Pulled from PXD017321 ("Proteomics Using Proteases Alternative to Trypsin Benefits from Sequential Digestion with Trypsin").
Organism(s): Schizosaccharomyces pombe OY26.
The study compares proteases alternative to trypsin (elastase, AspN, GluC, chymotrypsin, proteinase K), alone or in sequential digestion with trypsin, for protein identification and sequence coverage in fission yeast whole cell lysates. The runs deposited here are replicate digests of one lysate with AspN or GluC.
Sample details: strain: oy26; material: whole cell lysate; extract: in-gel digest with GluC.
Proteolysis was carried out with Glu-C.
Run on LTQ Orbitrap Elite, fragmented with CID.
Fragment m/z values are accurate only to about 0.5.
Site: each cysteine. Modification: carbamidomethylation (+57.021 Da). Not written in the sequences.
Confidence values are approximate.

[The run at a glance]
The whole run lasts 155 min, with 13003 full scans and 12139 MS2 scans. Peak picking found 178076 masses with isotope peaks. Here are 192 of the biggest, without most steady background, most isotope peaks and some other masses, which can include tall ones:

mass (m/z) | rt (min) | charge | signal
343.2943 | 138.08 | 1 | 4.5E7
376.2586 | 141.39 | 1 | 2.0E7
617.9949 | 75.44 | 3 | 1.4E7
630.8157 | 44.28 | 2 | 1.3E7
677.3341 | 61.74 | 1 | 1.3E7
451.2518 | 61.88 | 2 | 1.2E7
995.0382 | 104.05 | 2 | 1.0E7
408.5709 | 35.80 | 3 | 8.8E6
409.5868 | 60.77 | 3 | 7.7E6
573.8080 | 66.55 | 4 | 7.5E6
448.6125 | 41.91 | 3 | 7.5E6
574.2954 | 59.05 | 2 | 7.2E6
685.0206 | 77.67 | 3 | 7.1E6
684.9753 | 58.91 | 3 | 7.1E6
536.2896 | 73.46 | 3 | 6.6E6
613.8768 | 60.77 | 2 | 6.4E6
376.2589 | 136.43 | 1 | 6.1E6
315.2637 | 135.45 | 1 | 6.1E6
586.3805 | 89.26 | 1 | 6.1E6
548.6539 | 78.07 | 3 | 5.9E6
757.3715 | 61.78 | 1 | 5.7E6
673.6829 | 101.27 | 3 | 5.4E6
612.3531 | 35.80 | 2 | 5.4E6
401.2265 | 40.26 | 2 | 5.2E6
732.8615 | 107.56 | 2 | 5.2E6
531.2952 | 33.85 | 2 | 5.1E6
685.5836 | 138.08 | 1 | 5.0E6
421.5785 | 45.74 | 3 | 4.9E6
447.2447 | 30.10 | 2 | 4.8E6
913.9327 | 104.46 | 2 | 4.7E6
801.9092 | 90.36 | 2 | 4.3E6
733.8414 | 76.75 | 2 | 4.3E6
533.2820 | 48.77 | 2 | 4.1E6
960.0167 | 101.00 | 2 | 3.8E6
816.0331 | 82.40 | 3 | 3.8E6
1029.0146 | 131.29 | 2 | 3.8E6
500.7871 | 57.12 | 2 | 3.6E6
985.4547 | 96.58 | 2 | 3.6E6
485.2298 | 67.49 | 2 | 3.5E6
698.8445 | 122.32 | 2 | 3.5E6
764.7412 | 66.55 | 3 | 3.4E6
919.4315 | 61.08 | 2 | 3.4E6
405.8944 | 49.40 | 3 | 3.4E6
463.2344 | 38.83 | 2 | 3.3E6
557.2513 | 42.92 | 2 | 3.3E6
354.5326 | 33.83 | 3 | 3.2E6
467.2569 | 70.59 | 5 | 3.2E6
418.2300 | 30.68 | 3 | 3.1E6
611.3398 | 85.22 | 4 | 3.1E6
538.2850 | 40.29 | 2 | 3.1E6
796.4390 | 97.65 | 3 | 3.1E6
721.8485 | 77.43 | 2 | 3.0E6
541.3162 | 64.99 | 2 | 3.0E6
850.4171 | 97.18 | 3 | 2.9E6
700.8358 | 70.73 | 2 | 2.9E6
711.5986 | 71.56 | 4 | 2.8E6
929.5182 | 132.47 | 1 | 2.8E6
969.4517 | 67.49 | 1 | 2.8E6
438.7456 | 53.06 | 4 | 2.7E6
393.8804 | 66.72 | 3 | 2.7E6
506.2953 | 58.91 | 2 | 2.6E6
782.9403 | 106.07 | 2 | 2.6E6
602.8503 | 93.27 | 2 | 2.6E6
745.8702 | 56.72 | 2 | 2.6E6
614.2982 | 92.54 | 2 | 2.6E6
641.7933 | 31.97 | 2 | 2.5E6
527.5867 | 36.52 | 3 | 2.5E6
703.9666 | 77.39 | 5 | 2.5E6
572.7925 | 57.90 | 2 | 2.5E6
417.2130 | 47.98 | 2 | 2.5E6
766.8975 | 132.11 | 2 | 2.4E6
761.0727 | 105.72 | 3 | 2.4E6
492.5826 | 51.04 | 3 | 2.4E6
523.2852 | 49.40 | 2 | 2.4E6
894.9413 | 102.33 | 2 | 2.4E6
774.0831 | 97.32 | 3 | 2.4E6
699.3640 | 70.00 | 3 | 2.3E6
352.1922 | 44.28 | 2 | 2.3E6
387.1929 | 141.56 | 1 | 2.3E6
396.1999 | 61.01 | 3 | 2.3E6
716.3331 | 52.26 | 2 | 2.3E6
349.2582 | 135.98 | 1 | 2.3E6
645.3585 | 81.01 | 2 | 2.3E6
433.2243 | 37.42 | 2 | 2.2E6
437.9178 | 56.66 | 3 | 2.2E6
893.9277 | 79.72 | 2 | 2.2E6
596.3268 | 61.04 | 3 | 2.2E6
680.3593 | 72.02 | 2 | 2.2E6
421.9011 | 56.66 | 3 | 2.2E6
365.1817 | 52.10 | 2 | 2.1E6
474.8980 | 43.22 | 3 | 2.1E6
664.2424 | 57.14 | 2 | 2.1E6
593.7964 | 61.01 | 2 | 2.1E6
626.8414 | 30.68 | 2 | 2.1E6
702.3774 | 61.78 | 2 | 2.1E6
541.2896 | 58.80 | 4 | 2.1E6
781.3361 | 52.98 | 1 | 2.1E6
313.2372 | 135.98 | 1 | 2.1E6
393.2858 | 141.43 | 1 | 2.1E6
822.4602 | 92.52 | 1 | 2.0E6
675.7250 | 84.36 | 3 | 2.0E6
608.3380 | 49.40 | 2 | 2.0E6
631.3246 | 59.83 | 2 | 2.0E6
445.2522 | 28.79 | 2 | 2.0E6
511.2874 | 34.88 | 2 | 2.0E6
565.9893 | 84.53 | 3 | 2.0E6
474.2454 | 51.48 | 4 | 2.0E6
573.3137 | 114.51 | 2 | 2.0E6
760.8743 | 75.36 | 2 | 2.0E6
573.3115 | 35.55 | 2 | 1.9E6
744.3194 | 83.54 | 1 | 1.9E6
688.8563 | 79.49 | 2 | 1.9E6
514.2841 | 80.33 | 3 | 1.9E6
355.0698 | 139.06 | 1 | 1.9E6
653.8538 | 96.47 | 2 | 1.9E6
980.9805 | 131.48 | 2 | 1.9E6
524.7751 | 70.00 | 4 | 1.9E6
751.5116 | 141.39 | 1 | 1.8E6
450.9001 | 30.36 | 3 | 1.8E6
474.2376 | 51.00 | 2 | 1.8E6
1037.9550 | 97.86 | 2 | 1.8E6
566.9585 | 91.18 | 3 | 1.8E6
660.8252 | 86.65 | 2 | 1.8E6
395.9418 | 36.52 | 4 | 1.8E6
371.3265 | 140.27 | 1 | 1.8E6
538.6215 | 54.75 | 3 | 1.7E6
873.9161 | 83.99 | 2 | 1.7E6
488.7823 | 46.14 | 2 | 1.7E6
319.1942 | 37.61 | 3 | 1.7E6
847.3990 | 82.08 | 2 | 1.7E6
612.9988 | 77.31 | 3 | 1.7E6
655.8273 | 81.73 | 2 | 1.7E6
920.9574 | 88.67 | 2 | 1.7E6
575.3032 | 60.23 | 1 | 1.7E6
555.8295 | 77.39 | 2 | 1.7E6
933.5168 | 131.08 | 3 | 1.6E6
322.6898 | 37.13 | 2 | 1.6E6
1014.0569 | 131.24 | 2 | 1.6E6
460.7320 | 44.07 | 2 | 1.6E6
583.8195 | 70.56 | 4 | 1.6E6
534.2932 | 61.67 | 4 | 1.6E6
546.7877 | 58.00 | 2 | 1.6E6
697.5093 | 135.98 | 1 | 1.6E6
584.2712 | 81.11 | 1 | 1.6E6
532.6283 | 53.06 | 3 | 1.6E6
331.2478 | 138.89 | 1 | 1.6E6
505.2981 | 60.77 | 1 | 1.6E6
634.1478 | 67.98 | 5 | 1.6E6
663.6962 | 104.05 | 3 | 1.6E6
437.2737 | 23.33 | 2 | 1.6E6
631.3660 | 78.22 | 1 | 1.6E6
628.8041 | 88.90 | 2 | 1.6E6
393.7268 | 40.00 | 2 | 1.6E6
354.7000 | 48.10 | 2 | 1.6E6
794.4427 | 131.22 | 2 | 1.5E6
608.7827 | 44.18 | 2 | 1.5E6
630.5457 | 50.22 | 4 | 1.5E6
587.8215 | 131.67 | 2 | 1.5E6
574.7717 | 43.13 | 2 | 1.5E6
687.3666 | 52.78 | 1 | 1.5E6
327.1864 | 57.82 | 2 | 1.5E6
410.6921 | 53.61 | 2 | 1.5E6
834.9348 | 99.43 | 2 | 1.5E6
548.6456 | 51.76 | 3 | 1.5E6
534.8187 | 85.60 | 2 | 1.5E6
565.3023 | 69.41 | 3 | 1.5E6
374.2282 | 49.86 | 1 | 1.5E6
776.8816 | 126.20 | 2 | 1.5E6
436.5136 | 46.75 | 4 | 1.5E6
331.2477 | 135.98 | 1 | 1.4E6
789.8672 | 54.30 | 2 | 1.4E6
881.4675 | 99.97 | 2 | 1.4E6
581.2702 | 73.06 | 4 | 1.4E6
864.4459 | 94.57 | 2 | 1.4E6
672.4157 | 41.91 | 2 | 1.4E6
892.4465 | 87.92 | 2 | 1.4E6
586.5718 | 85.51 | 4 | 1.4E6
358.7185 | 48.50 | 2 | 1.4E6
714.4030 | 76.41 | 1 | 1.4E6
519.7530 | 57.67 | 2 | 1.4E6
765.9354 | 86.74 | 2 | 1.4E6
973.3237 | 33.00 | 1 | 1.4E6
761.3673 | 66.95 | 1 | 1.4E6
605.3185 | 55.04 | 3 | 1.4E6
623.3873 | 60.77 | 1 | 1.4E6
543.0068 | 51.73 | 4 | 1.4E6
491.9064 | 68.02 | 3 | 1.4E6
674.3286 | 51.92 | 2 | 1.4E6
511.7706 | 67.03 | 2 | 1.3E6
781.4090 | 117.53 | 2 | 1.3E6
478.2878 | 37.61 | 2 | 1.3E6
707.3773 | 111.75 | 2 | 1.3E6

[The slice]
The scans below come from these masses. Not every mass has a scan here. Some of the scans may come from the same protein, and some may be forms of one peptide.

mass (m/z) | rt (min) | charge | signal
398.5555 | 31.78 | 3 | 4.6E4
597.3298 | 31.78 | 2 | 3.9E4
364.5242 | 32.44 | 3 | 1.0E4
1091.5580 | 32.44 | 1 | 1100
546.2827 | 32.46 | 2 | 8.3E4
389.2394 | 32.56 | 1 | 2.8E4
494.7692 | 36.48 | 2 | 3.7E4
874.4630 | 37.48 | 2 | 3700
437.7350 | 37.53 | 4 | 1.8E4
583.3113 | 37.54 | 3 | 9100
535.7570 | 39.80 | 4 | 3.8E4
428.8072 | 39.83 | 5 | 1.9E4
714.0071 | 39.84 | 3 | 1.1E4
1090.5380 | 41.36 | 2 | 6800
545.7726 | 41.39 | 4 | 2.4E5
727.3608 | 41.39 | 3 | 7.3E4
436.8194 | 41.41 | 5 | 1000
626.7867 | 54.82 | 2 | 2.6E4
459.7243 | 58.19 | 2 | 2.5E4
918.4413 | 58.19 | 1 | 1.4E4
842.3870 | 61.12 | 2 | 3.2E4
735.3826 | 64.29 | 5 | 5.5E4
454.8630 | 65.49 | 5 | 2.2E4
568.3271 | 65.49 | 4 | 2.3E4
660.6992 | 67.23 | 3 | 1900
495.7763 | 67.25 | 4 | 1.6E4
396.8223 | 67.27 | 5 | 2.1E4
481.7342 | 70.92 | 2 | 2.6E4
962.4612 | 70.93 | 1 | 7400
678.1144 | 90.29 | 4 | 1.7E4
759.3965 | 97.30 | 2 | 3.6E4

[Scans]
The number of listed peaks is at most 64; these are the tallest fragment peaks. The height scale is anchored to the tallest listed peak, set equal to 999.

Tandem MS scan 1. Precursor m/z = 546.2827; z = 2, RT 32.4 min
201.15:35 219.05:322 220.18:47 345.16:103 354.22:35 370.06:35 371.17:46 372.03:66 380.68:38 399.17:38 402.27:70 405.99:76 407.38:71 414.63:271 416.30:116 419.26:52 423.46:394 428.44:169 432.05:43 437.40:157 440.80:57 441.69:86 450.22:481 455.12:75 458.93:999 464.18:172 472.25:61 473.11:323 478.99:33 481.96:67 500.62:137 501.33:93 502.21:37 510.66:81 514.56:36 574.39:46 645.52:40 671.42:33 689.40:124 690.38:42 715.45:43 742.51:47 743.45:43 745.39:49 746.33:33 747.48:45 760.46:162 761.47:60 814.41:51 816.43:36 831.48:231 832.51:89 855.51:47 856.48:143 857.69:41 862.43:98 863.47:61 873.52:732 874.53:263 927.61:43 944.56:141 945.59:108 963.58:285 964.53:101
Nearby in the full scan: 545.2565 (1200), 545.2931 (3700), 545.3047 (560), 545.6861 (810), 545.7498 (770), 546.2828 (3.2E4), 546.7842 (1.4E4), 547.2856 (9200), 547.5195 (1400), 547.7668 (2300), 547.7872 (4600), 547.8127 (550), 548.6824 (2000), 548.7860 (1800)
Proposed peptide: KTDKTDAIAE
Estimated probability: 0.99
Interpreted peaks: 873.52 (b8); 219.05 (y2); 963.58 (y9); 874.53 (b8 M+1); 760.46 (b7); 437.40 (b8^2); 856.48 (b8-NH3); 944.56 (b9); 689.40 (b6); 945.59 (b9 M+1); 345.16 (b3); 964.53 (y9 M+1); 862.43 (y8); 863.47 (y8 M+1); 761.47 (b7 M+1); 855.51 (b8-H2O); 742.51 (b7-H2O); 574.39 (b5); 747.48 (y7); 927.61 (b9-NH3); 690.38 (b6 M+1); 201.15 (y2-H2O); 671.42 (b6-H2O)

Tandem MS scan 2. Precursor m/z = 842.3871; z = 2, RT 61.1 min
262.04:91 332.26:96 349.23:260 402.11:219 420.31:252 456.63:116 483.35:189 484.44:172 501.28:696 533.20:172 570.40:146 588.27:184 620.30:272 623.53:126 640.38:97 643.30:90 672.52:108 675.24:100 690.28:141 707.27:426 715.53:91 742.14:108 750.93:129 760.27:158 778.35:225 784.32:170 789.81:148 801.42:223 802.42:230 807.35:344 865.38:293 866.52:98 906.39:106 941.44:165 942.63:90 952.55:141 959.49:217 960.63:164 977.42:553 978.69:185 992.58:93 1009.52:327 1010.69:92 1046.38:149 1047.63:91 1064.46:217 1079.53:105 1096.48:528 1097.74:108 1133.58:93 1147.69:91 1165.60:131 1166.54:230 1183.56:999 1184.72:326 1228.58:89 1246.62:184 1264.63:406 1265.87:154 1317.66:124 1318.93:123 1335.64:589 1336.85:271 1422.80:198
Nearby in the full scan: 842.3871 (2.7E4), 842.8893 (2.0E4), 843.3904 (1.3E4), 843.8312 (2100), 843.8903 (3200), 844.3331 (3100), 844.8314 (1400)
Proposed peptide: VTSNVSSGSSASSLASNE
Estimated probability: 0.99
Interpreted peaks: 1183.56 (y13); 501.28 (b5); 1335.64 (b15); 977.42 (b11); 1096.48 (y12); 707.27 (y7); 1264.63 (b14); 1009.52 (y11); 1184.72 (y13 M+1); 865.38 (y9); 620.30 (y6); 349.23 (y3); 420.31 (y4); 802.42 (b9-NH3); 778.35 (y8); 801.42 (b9-H2O); 402.11 (b4); 1064.46 (b12); 959.49 (b11-H2O); 1422.80 (b16); 483.35 (b5-H2O); 588.27 (b6); 1246.62 (b14-H2O); 533.20 (y5); 960.63 (b11-H2O M+1); 690.28 (y7-NH3); 952.55 (y10); 1317.66 (b15-H2O); 906.39 (b10); 675.24 (b7); 866.52 (y9 M+1); 1133.58 (b13-H2O); 1010.69 (y11 M+1); 262.04 (y2)

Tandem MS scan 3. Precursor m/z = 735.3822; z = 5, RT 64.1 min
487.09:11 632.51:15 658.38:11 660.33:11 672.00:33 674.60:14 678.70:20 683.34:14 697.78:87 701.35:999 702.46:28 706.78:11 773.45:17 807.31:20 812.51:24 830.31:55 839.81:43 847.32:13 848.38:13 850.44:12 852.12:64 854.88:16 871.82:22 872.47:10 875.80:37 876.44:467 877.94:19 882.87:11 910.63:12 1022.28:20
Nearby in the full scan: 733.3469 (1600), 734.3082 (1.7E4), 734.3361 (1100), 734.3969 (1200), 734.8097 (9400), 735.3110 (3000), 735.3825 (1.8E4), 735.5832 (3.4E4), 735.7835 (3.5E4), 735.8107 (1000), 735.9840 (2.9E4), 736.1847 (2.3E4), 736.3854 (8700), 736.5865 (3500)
Proposed peptide: ATPSATTTTSSKPKRDPFGGAKPVDNTSVLQRVEE
Estimated probability: 0.60
Interpreted peaks: no assignments

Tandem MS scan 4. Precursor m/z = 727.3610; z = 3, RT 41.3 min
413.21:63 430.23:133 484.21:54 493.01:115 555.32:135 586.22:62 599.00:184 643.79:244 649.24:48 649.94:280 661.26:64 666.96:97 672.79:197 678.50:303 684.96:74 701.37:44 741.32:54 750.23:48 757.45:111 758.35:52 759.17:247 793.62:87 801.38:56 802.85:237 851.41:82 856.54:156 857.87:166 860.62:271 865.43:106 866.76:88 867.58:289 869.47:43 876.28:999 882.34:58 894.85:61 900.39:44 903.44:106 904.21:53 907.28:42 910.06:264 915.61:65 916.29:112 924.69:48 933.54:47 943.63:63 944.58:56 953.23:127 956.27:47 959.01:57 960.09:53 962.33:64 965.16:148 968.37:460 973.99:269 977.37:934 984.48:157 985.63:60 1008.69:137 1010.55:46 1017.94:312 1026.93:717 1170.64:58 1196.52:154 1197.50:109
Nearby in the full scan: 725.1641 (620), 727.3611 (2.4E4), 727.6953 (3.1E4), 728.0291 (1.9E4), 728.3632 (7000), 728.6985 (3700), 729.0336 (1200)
Proposed peptide: KVSDIRLGDGEKKSSETDSE
Estimated probability: 0.99
Interpreted peaks: 876.28 (y16^2); 977.37 (y18^2); 1026.93 (y19^2); 678.50 (b19^3); 649.94 (b12^2); 973.99 (b18^2); 599.00 (y11^2); 984.48 (b9); 856.54 (b16-H2O^2); 1196.52 (y11); 430.23 (b4); 493.01 (b9^2); 916.29 (b17^2); 757.45 (b14^2); 1197.50 (y11 M+1); 865.43 (b16^2 or y8-NH3); 851.41 (b8-H2O); 413.21 (b4-NH3); 985.63 (b9 M+1); 882.34 (y8); 1170.64 (b11); 741.32 (y14^2); 649.24 (y6-H2O); 933.54 (y17^2); 1010.55 (y9); 869.47 (b8)

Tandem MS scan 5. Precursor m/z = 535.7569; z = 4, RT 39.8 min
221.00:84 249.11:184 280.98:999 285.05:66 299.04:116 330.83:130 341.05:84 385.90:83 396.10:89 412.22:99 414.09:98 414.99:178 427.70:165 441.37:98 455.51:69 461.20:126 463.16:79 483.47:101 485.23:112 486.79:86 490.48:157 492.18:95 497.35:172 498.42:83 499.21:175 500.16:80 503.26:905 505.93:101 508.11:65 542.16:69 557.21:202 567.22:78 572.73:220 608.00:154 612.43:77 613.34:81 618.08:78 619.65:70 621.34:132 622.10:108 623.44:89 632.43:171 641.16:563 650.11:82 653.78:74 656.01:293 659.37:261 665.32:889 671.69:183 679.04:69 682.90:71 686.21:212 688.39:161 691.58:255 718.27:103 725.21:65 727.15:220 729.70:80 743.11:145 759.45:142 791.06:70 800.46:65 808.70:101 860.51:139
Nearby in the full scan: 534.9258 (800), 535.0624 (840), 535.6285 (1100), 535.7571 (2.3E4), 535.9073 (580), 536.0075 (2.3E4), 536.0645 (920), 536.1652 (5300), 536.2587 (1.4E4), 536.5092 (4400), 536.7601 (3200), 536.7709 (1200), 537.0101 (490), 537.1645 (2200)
Proposed peptide: AARILYATHDEENNKEHE
Estimated probability: 0.99
Interpreted peaks: 665.32 (b17^3); 641.16 (y10^2); 691.58 (y11^2); 727.15 (y12^2); 499.21 (b9^2); 688.39 (b6); 743.11 (b13^2); 759.45 (b7); 860.51 (b8); 621.34 (b11^2); 299.04 (b3); 808.70 (y13^2); 412.22 (b4); 414.09 (y3); 396.10 (y3-H2O); 385.90 (y6^2); 612.43 (b11-H2O^2); 791.06 (b14-H2O^2); 542.16 (y4); 285.05 (y2)

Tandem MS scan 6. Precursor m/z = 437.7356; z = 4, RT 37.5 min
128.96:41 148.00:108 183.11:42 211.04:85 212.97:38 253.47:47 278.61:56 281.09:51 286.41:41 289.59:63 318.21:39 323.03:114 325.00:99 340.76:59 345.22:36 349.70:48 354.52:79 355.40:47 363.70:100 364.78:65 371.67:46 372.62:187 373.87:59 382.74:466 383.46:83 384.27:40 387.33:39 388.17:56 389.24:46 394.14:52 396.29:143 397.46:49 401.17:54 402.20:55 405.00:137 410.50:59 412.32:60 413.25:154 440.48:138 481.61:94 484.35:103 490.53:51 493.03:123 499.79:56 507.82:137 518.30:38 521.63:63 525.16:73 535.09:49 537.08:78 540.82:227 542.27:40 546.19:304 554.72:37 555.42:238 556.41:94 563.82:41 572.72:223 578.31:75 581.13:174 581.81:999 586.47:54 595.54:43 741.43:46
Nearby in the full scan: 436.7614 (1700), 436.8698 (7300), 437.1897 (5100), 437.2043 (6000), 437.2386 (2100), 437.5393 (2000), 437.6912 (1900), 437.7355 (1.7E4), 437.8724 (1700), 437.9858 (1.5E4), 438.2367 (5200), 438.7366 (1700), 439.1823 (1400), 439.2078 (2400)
Against scan 4, the neutral mass is about 432.15 Da lighter. Shared peaks include that scan's b9^2. Shifted by that mass, divided by the ion's charge: scan 4's y9 to 578.31 (y5 here), y11^2 to 382.74 (y7^2 here).
Proposed peptide: KVSDIRLGDGEKKSSE
Estimated probability: 0.99
Interpreted peaks: 382.74 (y7^2); 540.82 (y15^3); 413.25 (b4-NH3); 440.48 (y8^2 or y12^3); 507.82 (y14^3); 493.03 (b9^2); 148.00 (y1); 578.31 (y5)

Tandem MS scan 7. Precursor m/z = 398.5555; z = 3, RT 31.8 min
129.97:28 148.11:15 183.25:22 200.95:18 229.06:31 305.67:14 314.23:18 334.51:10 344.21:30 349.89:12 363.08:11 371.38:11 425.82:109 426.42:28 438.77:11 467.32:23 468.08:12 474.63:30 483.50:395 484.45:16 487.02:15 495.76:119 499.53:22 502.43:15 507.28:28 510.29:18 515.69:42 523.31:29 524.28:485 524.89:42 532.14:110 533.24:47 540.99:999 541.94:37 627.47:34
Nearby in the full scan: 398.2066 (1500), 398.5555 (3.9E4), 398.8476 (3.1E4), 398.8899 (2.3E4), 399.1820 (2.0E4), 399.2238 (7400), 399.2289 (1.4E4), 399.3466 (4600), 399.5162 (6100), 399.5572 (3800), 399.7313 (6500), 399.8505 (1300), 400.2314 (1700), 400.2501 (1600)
Proposed peptide: IDDYGKVKKQ
Estimated probability: 0.99
Interpreted peaks: 540.99 (y9^2); 524.28 (b9^2); 483.50 (y8^2); 532.14 (y9-H2O^2 or y9-NH3^2); 425.82 (y7^2); 229.06 (b2); 507.28 (b4)

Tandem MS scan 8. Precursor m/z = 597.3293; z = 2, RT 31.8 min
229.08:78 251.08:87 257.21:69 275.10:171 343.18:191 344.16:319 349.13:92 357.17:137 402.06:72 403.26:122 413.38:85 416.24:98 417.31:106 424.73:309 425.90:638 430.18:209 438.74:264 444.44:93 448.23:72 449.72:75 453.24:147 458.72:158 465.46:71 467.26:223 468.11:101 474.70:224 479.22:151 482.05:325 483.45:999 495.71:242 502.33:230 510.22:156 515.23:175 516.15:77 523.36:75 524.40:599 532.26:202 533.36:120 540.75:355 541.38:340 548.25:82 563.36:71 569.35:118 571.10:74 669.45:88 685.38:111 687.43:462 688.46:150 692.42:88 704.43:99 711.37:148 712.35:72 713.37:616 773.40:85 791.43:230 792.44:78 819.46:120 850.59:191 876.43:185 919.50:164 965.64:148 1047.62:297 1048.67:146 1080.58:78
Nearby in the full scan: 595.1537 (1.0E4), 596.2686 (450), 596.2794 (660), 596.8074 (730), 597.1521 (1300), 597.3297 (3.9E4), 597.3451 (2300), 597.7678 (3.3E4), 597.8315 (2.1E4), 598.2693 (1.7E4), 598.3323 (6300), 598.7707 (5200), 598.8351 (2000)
Same neutral mass as scan 7, at another charge and at about the same time. The peaks in common include that scan's b2, b9^2, y7^2, y8^2 and y9^2.
Proposed peptide: IDDYGKVKKQ
Estimated probability: 0.99
Interpreted peaks: 483.45 (y8^2); 425.90 (y7^2); 524.40 (b9^2); 687.43 (y6); 540.75 (y9^2); 344.16 (b3); 1047.62 (b9); 502.33 (y4); 791.43 (b7); 850.59 (y7); 275.10 (y2); 919.50 (b8); 479.22 (a4); 688.46 (y6 M+1); 965.64 (y8); 1048.67 (b9 M+1); 403.26 (y3); 692.42 (b6); 773.40 (b7-H2O); 792.44 (b7 M+1); 229.08 (b2); 1080.58 (y9); 257.21 (y2-H2O)

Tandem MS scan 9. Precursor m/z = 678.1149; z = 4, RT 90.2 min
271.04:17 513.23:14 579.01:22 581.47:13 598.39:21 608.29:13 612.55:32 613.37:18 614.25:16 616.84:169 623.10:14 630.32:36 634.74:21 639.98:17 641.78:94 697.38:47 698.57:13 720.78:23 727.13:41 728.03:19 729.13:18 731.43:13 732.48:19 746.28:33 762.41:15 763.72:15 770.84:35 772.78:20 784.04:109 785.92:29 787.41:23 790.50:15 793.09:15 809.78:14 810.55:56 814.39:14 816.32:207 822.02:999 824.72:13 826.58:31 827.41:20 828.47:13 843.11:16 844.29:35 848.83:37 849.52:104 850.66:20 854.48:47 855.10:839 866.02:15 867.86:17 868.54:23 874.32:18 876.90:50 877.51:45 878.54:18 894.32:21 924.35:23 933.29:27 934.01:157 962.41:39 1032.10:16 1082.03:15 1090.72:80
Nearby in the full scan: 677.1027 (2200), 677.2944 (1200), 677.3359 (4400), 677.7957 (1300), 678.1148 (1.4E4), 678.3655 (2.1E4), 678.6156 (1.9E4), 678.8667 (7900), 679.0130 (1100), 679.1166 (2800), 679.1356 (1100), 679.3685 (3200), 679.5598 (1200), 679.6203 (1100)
Proposed peptide: unassigned

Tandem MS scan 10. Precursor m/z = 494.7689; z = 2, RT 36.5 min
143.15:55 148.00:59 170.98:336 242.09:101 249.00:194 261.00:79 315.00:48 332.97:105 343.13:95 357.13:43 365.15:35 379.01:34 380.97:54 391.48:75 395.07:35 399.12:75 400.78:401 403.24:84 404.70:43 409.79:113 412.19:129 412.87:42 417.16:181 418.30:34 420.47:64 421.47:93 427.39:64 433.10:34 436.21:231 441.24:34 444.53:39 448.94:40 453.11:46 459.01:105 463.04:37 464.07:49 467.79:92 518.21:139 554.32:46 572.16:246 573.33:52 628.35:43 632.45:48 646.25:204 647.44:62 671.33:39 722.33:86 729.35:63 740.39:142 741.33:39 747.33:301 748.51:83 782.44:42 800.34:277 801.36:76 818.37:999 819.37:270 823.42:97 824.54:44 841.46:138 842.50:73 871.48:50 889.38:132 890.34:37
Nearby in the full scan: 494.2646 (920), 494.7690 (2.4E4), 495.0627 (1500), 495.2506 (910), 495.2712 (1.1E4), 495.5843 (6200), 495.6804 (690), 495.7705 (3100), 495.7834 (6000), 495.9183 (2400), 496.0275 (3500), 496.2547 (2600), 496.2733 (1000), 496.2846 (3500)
Proposed peptide: VAATKTPATE
Estimated probability: 0.99
Interpreted peaks: 818.37 (y8); 400.78 (y8-H2O^2); 170.98 (b2); 747.33 (y7); 800.34 (y8-H2O); 819.37 (y8 M+1); 572.16 (b6); 436.21 (y9-H2O^2); 646.25 (y6); 249.00 (y2); 417.16 (y4); 740.39 (b8); 518.21 (y5); 841.46 (b9); 889.38 (y9); 409.79 (y8^2); 242.09 (b3); 823.42 (b9-H2O); 343.13 (b4); 722.33 (b8-H2O); 748.51 (y7 M+1); 399.12 (y4-H2O); 842.50 (b9 M+1); 729.35 (y7-H2O); 647.44 (y6 M+1); 148.00 (y1); 143.15 (a2); 573.33 (b6 M+1); 871.48 (y9-H2O); 554.32 (b6-H2O); 628.35 (y6-H2O); 741.33 (b8 M+1); 890.34 (y9 M+1); 418.30 (y4 M+1)

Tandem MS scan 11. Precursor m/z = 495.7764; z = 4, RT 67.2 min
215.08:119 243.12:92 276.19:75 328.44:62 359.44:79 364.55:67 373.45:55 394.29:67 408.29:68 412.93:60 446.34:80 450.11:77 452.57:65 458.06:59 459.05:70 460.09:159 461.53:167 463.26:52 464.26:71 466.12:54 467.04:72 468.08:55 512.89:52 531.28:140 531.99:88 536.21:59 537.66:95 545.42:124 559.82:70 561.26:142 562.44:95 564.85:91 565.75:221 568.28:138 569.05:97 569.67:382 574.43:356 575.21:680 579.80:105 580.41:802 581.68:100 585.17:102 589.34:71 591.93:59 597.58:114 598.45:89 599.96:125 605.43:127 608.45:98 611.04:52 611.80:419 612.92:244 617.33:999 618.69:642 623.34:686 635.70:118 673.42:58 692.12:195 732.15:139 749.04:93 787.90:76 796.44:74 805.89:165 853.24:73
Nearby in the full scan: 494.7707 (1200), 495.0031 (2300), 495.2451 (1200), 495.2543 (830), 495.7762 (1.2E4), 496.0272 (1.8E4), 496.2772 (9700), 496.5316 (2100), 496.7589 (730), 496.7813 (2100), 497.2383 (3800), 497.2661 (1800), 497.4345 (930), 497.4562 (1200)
Proposed peptide: LEKLNFSSLKMKDAVKE
Estimated probability: 0.99
Interpreted peaks: 623.34 (y16^3); 575.21 (y10^2); 618.69 (y11^2); 611.80 (b16^3); 692.12 (y12^2); 805.89 (y14^2); 561.26 (y5); 531.28 (y9^2); 215.08 (a2); 749.04 (y13^2); 243.12 (b2); 446.34 (y4); 276.19 (y2); 853.24 (b15^2)

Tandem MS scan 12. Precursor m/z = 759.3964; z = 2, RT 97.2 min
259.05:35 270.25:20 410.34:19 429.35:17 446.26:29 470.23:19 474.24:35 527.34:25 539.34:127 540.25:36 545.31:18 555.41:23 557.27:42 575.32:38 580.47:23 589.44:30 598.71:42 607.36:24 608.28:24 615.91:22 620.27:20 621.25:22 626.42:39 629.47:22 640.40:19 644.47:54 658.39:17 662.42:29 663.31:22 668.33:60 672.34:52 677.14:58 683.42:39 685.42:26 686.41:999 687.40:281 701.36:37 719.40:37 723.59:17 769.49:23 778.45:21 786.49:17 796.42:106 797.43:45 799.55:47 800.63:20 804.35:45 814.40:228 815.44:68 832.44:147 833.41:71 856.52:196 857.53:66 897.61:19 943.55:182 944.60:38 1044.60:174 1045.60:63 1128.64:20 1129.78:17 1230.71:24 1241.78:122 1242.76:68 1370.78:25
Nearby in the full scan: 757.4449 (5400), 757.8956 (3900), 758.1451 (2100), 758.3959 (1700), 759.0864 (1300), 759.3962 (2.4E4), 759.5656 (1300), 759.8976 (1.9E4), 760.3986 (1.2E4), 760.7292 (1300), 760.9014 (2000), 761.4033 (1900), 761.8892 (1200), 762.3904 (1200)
Proposed peptide: SSLWTSGIPKALEE
Estimated probability: 0.99
Interpreted peaks: 686.41 (y6); 687.40 (y6 M+1); 814.40 (b8-H2O); 856.52 (y8); 943.55 (y9); 1044.60 (y10); 832.44 (b8); 1241.78 (b12); 833.41 (b8 M+1); 1242.76 (b12 M+1); 815.44 (b8-H2O M+1); 857.53 (y8 M+1); 1045.60 (y10 M+1); 668.33 (y6-H2O); 644.47 (b6-H2O); 799.55 (y7); 557.27 (b5-H2O); 944.60 (y9 M+1); 575.32 (b5); 719.40 (b7); 701.36 (b7-H2O); 474.24 (b4); 259.05 (y2-H2O); 589.44 (y5); 662.42 (b6); 446.26 (a4); 1370.78 (b13); 1230.71 (y11); 615.91 (y11^2); 270.25 (b3-H2O); 1128.64 (b11); 800.63 (y7 M+1); 1129.78 (b11 M+1)

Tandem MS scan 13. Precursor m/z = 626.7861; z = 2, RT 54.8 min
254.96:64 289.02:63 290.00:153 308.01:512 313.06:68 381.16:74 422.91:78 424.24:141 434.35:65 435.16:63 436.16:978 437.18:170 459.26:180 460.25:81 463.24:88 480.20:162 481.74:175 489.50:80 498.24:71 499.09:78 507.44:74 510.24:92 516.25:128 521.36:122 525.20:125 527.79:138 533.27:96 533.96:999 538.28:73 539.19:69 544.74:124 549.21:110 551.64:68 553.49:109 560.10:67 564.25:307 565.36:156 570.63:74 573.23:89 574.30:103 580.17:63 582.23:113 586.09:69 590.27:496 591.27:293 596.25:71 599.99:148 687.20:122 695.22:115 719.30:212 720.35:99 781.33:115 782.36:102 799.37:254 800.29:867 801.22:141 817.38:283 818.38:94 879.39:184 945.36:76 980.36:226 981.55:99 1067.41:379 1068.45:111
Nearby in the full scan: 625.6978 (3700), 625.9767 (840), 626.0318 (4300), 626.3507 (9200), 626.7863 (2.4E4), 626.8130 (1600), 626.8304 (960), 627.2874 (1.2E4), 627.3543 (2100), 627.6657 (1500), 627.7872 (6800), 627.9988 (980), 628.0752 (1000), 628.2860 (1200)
Proposed peptide: NASTCIGIKCE
Estimated probability: 0.95
Interpreted peaks: 533.96 (y9^2 or b5); 436.16 (y3); 800.29 (b8-NH3); 308.01 (y2); 1067.41 (y9); 817.38 (b8); 799.37 (b8-H2O); 980.36 (y8); 719.30 (y6); 879.39 (y7); 437.18 (y3 M+1); 290.00 (y2-H2O); 801.22 (b8-NH3 M+1); 687.20 (b7-NH3); 1068.45 (y9 M+1); 549.21 (y4); 981.55 (y8 M+1); 720.35 (y6 M+1); 818.38 (b8 M+1); 945.36 (b9); 254.96 (b3-H2O)

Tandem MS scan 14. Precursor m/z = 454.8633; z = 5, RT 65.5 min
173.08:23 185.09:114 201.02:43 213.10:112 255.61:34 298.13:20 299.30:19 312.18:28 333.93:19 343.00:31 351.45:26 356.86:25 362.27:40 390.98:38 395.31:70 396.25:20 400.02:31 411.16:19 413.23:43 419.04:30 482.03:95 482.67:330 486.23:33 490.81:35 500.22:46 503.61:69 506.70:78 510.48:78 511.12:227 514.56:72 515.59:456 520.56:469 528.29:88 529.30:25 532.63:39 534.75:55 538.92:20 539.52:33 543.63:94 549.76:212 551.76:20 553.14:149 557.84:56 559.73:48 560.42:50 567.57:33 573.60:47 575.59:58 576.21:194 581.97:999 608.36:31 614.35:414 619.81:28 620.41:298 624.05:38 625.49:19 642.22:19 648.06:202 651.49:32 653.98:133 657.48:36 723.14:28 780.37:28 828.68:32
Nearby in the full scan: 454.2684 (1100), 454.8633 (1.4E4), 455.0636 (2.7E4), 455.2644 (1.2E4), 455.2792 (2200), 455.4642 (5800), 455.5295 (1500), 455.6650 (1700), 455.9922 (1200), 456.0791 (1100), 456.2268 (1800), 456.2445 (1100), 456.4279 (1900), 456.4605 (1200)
Proposed peptide: VLVTDPSNPTKLVAFKQRKE
Estimated probability: 0.99
Interpreted peaks: 581.97 (y15^3); 520.56 (y13^3); 482.67 (y12^3); 620.41 (y16^3); 549.76 (y14^3); 653.98 (y17^3); 185.09 (a2); 213.10 (b2); 528.29 (b5); 395.31 (b4-H2O); 413.23 (b4); 624.05 (y10^2); 312.18 (b3); 723.14 (y12^2); 529.30 (b5 M+1); 396.25 (b4-H2O M+1)

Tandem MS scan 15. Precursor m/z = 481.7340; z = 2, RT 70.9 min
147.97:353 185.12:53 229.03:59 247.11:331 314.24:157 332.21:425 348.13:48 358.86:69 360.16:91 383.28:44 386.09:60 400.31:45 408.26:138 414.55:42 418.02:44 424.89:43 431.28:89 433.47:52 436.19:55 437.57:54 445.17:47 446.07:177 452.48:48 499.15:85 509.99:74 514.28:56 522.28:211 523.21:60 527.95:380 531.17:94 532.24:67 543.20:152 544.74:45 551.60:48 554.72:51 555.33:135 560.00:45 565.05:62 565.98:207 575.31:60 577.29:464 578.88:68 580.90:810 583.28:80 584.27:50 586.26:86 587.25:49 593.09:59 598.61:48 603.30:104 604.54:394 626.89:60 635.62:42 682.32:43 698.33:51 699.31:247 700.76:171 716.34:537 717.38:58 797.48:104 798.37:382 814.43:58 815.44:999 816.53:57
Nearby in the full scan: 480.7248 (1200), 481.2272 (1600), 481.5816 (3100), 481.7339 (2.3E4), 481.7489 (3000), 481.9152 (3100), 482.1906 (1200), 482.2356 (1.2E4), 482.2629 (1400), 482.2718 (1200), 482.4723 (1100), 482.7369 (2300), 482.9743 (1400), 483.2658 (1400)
Proposed peptide: TAMNNALVE
Estimated probability: 0.95
Interpreted peaks: 815.44 (b8); 716.34 (b7); 798.37 (b8-NH3); 147.97 (y1); 247.11 (y2); 699.31 (b7-NH3); 797.48 (b8-H2O); 603.30 (b6); 360.16 (y3); 431.28 (y4); 586.26 (b6-NH3); 532.24 (b5); 717.38 (b7 M+1); 816.53 (b8 M+1); 514.28 (b5-H2O); 698.33 (b7-H2O)

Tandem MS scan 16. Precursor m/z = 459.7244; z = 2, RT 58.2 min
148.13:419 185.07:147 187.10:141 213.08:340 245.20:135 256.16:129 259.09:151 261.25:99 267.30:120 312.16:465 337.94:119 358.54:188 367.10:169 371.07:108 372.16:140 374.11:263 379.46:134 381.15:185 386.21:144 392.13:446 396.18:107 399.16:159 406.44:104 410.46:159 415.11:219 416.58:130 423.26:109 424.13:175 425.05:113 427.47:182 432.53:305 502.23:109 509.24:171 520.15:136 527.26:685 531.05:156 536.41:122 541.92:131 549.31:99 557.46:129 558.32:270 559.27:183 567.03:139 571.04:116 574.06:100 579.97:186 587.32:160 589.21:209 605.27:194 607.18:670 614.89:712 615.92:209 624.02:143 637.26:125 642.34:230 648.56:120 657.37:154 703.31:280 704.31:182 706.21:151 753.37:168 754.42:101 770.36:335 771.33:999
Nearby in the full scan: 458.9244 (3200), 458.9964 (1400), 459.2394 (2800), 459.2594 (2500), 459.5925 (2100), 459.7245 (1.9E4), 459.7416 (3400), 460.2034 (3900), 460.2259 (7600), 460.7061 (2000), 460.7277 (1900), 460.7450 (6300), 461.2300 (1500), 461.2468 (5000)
Proposed peptide: VLVSQDEE
Estimated probability: 0.99
Interpreted peaks: 771.33 (b7); 527.26 (b5); 607.18 (y5); 312.16 (b3); 392.13 (y3); 148.13 (y1); 213.08 (b2); 374.11 (y3-H2O); 642.34 (b6); 589.21 (y5-H2O); 509.24 (b5-H2O); 753.37 (b7-H2O); 399.16 (b4); 706.21 (y6); 259.09 (y2-H2O); 185.07 (a2); 520.15 (y4); 754.42 (b7-H2O M+1)

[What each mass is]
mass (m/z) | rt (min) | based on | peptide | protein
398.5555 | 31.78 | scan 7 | IDDYGKVKKQ | SPAC1851.02
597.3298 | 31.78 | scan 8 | IDDYGKVKKQ | SPAC1851.02
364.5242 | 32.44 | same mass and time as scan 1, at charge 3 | KTDKTDAIAE | sce3
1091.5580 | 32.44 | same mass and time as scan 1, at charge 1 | KTDKTDAIAE | sce3
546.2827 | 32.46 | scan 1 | KTDKTDAIAE | sce3
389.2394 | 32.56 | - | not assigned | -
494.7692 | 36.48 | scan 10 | VAATKTPATE | sce3
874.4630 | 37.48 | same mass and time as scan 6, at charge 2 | KVSDIRLGDGEKKSSE | sce3
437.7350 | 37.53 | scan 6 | KVSDIRLGDGEKKSSE | sce3
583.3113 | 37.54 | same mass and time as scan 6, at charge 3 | KVSDIRLGDGEKKSSE | sce3
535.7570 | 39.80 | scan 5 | AARILYATHDEENNKEHE | pre10
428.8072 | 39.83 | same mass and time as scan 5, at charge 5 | AARILYATHDEENNKEHE | pre10
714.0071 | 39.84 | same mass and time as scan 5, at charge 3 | AARILYATHDEENNKEHE | pre10
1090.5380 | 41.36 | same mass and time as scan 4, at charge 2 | KVSDIRLGDGEKKSSETDSE | sce3
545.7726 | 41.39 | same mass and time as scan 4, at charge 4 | KVSDIRLGDGEKKSSETDSE | sce3
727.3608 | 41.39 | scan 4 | KVSDIRLGDGEKKSSETDSE | sce3
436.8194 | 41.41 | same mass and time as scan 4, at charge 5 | KVSDIRLGDGEKKSSETDSE | sce3
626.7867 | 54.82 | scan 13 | NASTCIGIKCE | pre10
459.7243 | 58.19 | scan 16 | VLVSQDEE | rcf2
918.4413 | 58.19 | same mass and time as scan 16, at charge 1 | VLVSQDEE | rcf2
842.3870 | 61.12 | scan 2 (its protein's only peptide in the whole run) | VTSNVSSGSSASSLASNE | SPCC4G3.13c (rests on one peptide)
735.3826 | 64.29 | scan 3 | ATPSATTTTSSKPKRDPFGGAKPVDNTSVLQRVEE (uncertain) | sce3, if the peptide is right
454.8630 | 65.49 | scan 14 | VLVTDPSNPTKLVAFKQRKE | rcf2
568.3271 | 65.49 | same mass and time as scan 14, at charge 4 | VLVTDPSNPTKLVAFKQRKE | rcf2
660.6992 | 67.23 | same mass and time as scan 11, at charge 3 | LEKLNFSSLKMKDAVKE | pre10
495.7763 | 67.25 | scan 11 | LEKLNFSSLKMKDAVKE | pre10
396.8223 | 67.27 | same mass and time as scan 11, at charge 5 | LEKLNFSSLKMKDAVKE | pre10
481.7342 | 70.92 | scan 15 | TAMNNALVE | SPAC1851.02
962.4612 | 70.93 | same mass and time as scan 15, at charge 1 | TAMNNALVE | SPAC1851.02
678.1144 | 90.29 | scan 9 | not assigned | -
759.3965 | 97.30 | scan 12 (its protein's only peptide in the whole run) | SSLWTSGIPKALEE | pka1 (rests on one peptide)

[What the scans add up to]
- Scans 1, 4, 6 and 10: 4 peptides of Probable RNA-binding protein sce3 (sce3, O14369). These scans cover residues 324-363 of its 388 residues. Scan 3 may belong here too.
- Scans 5, 11 and 13: 3 peptides of Probable proteasome subunit alpha type-7 (pre10, O59770). These scans cover residues 32-42 and 175-209 of its 253 residues.
- Scans 7, 8 and 15: 2 peptides of Uncharacterized acyltransferase C1851.02 (SPAC1851.02, Q9US20). These scans cover residues 261-279 of its 279 residues.
- Scans 14 and 16: 2 peptides of Respiratory supercomplex factor 2 homolog C1565.01 (rcf2, Q9P3B2). These scans cover residues 174-193 and 203-210 of its 242 residues.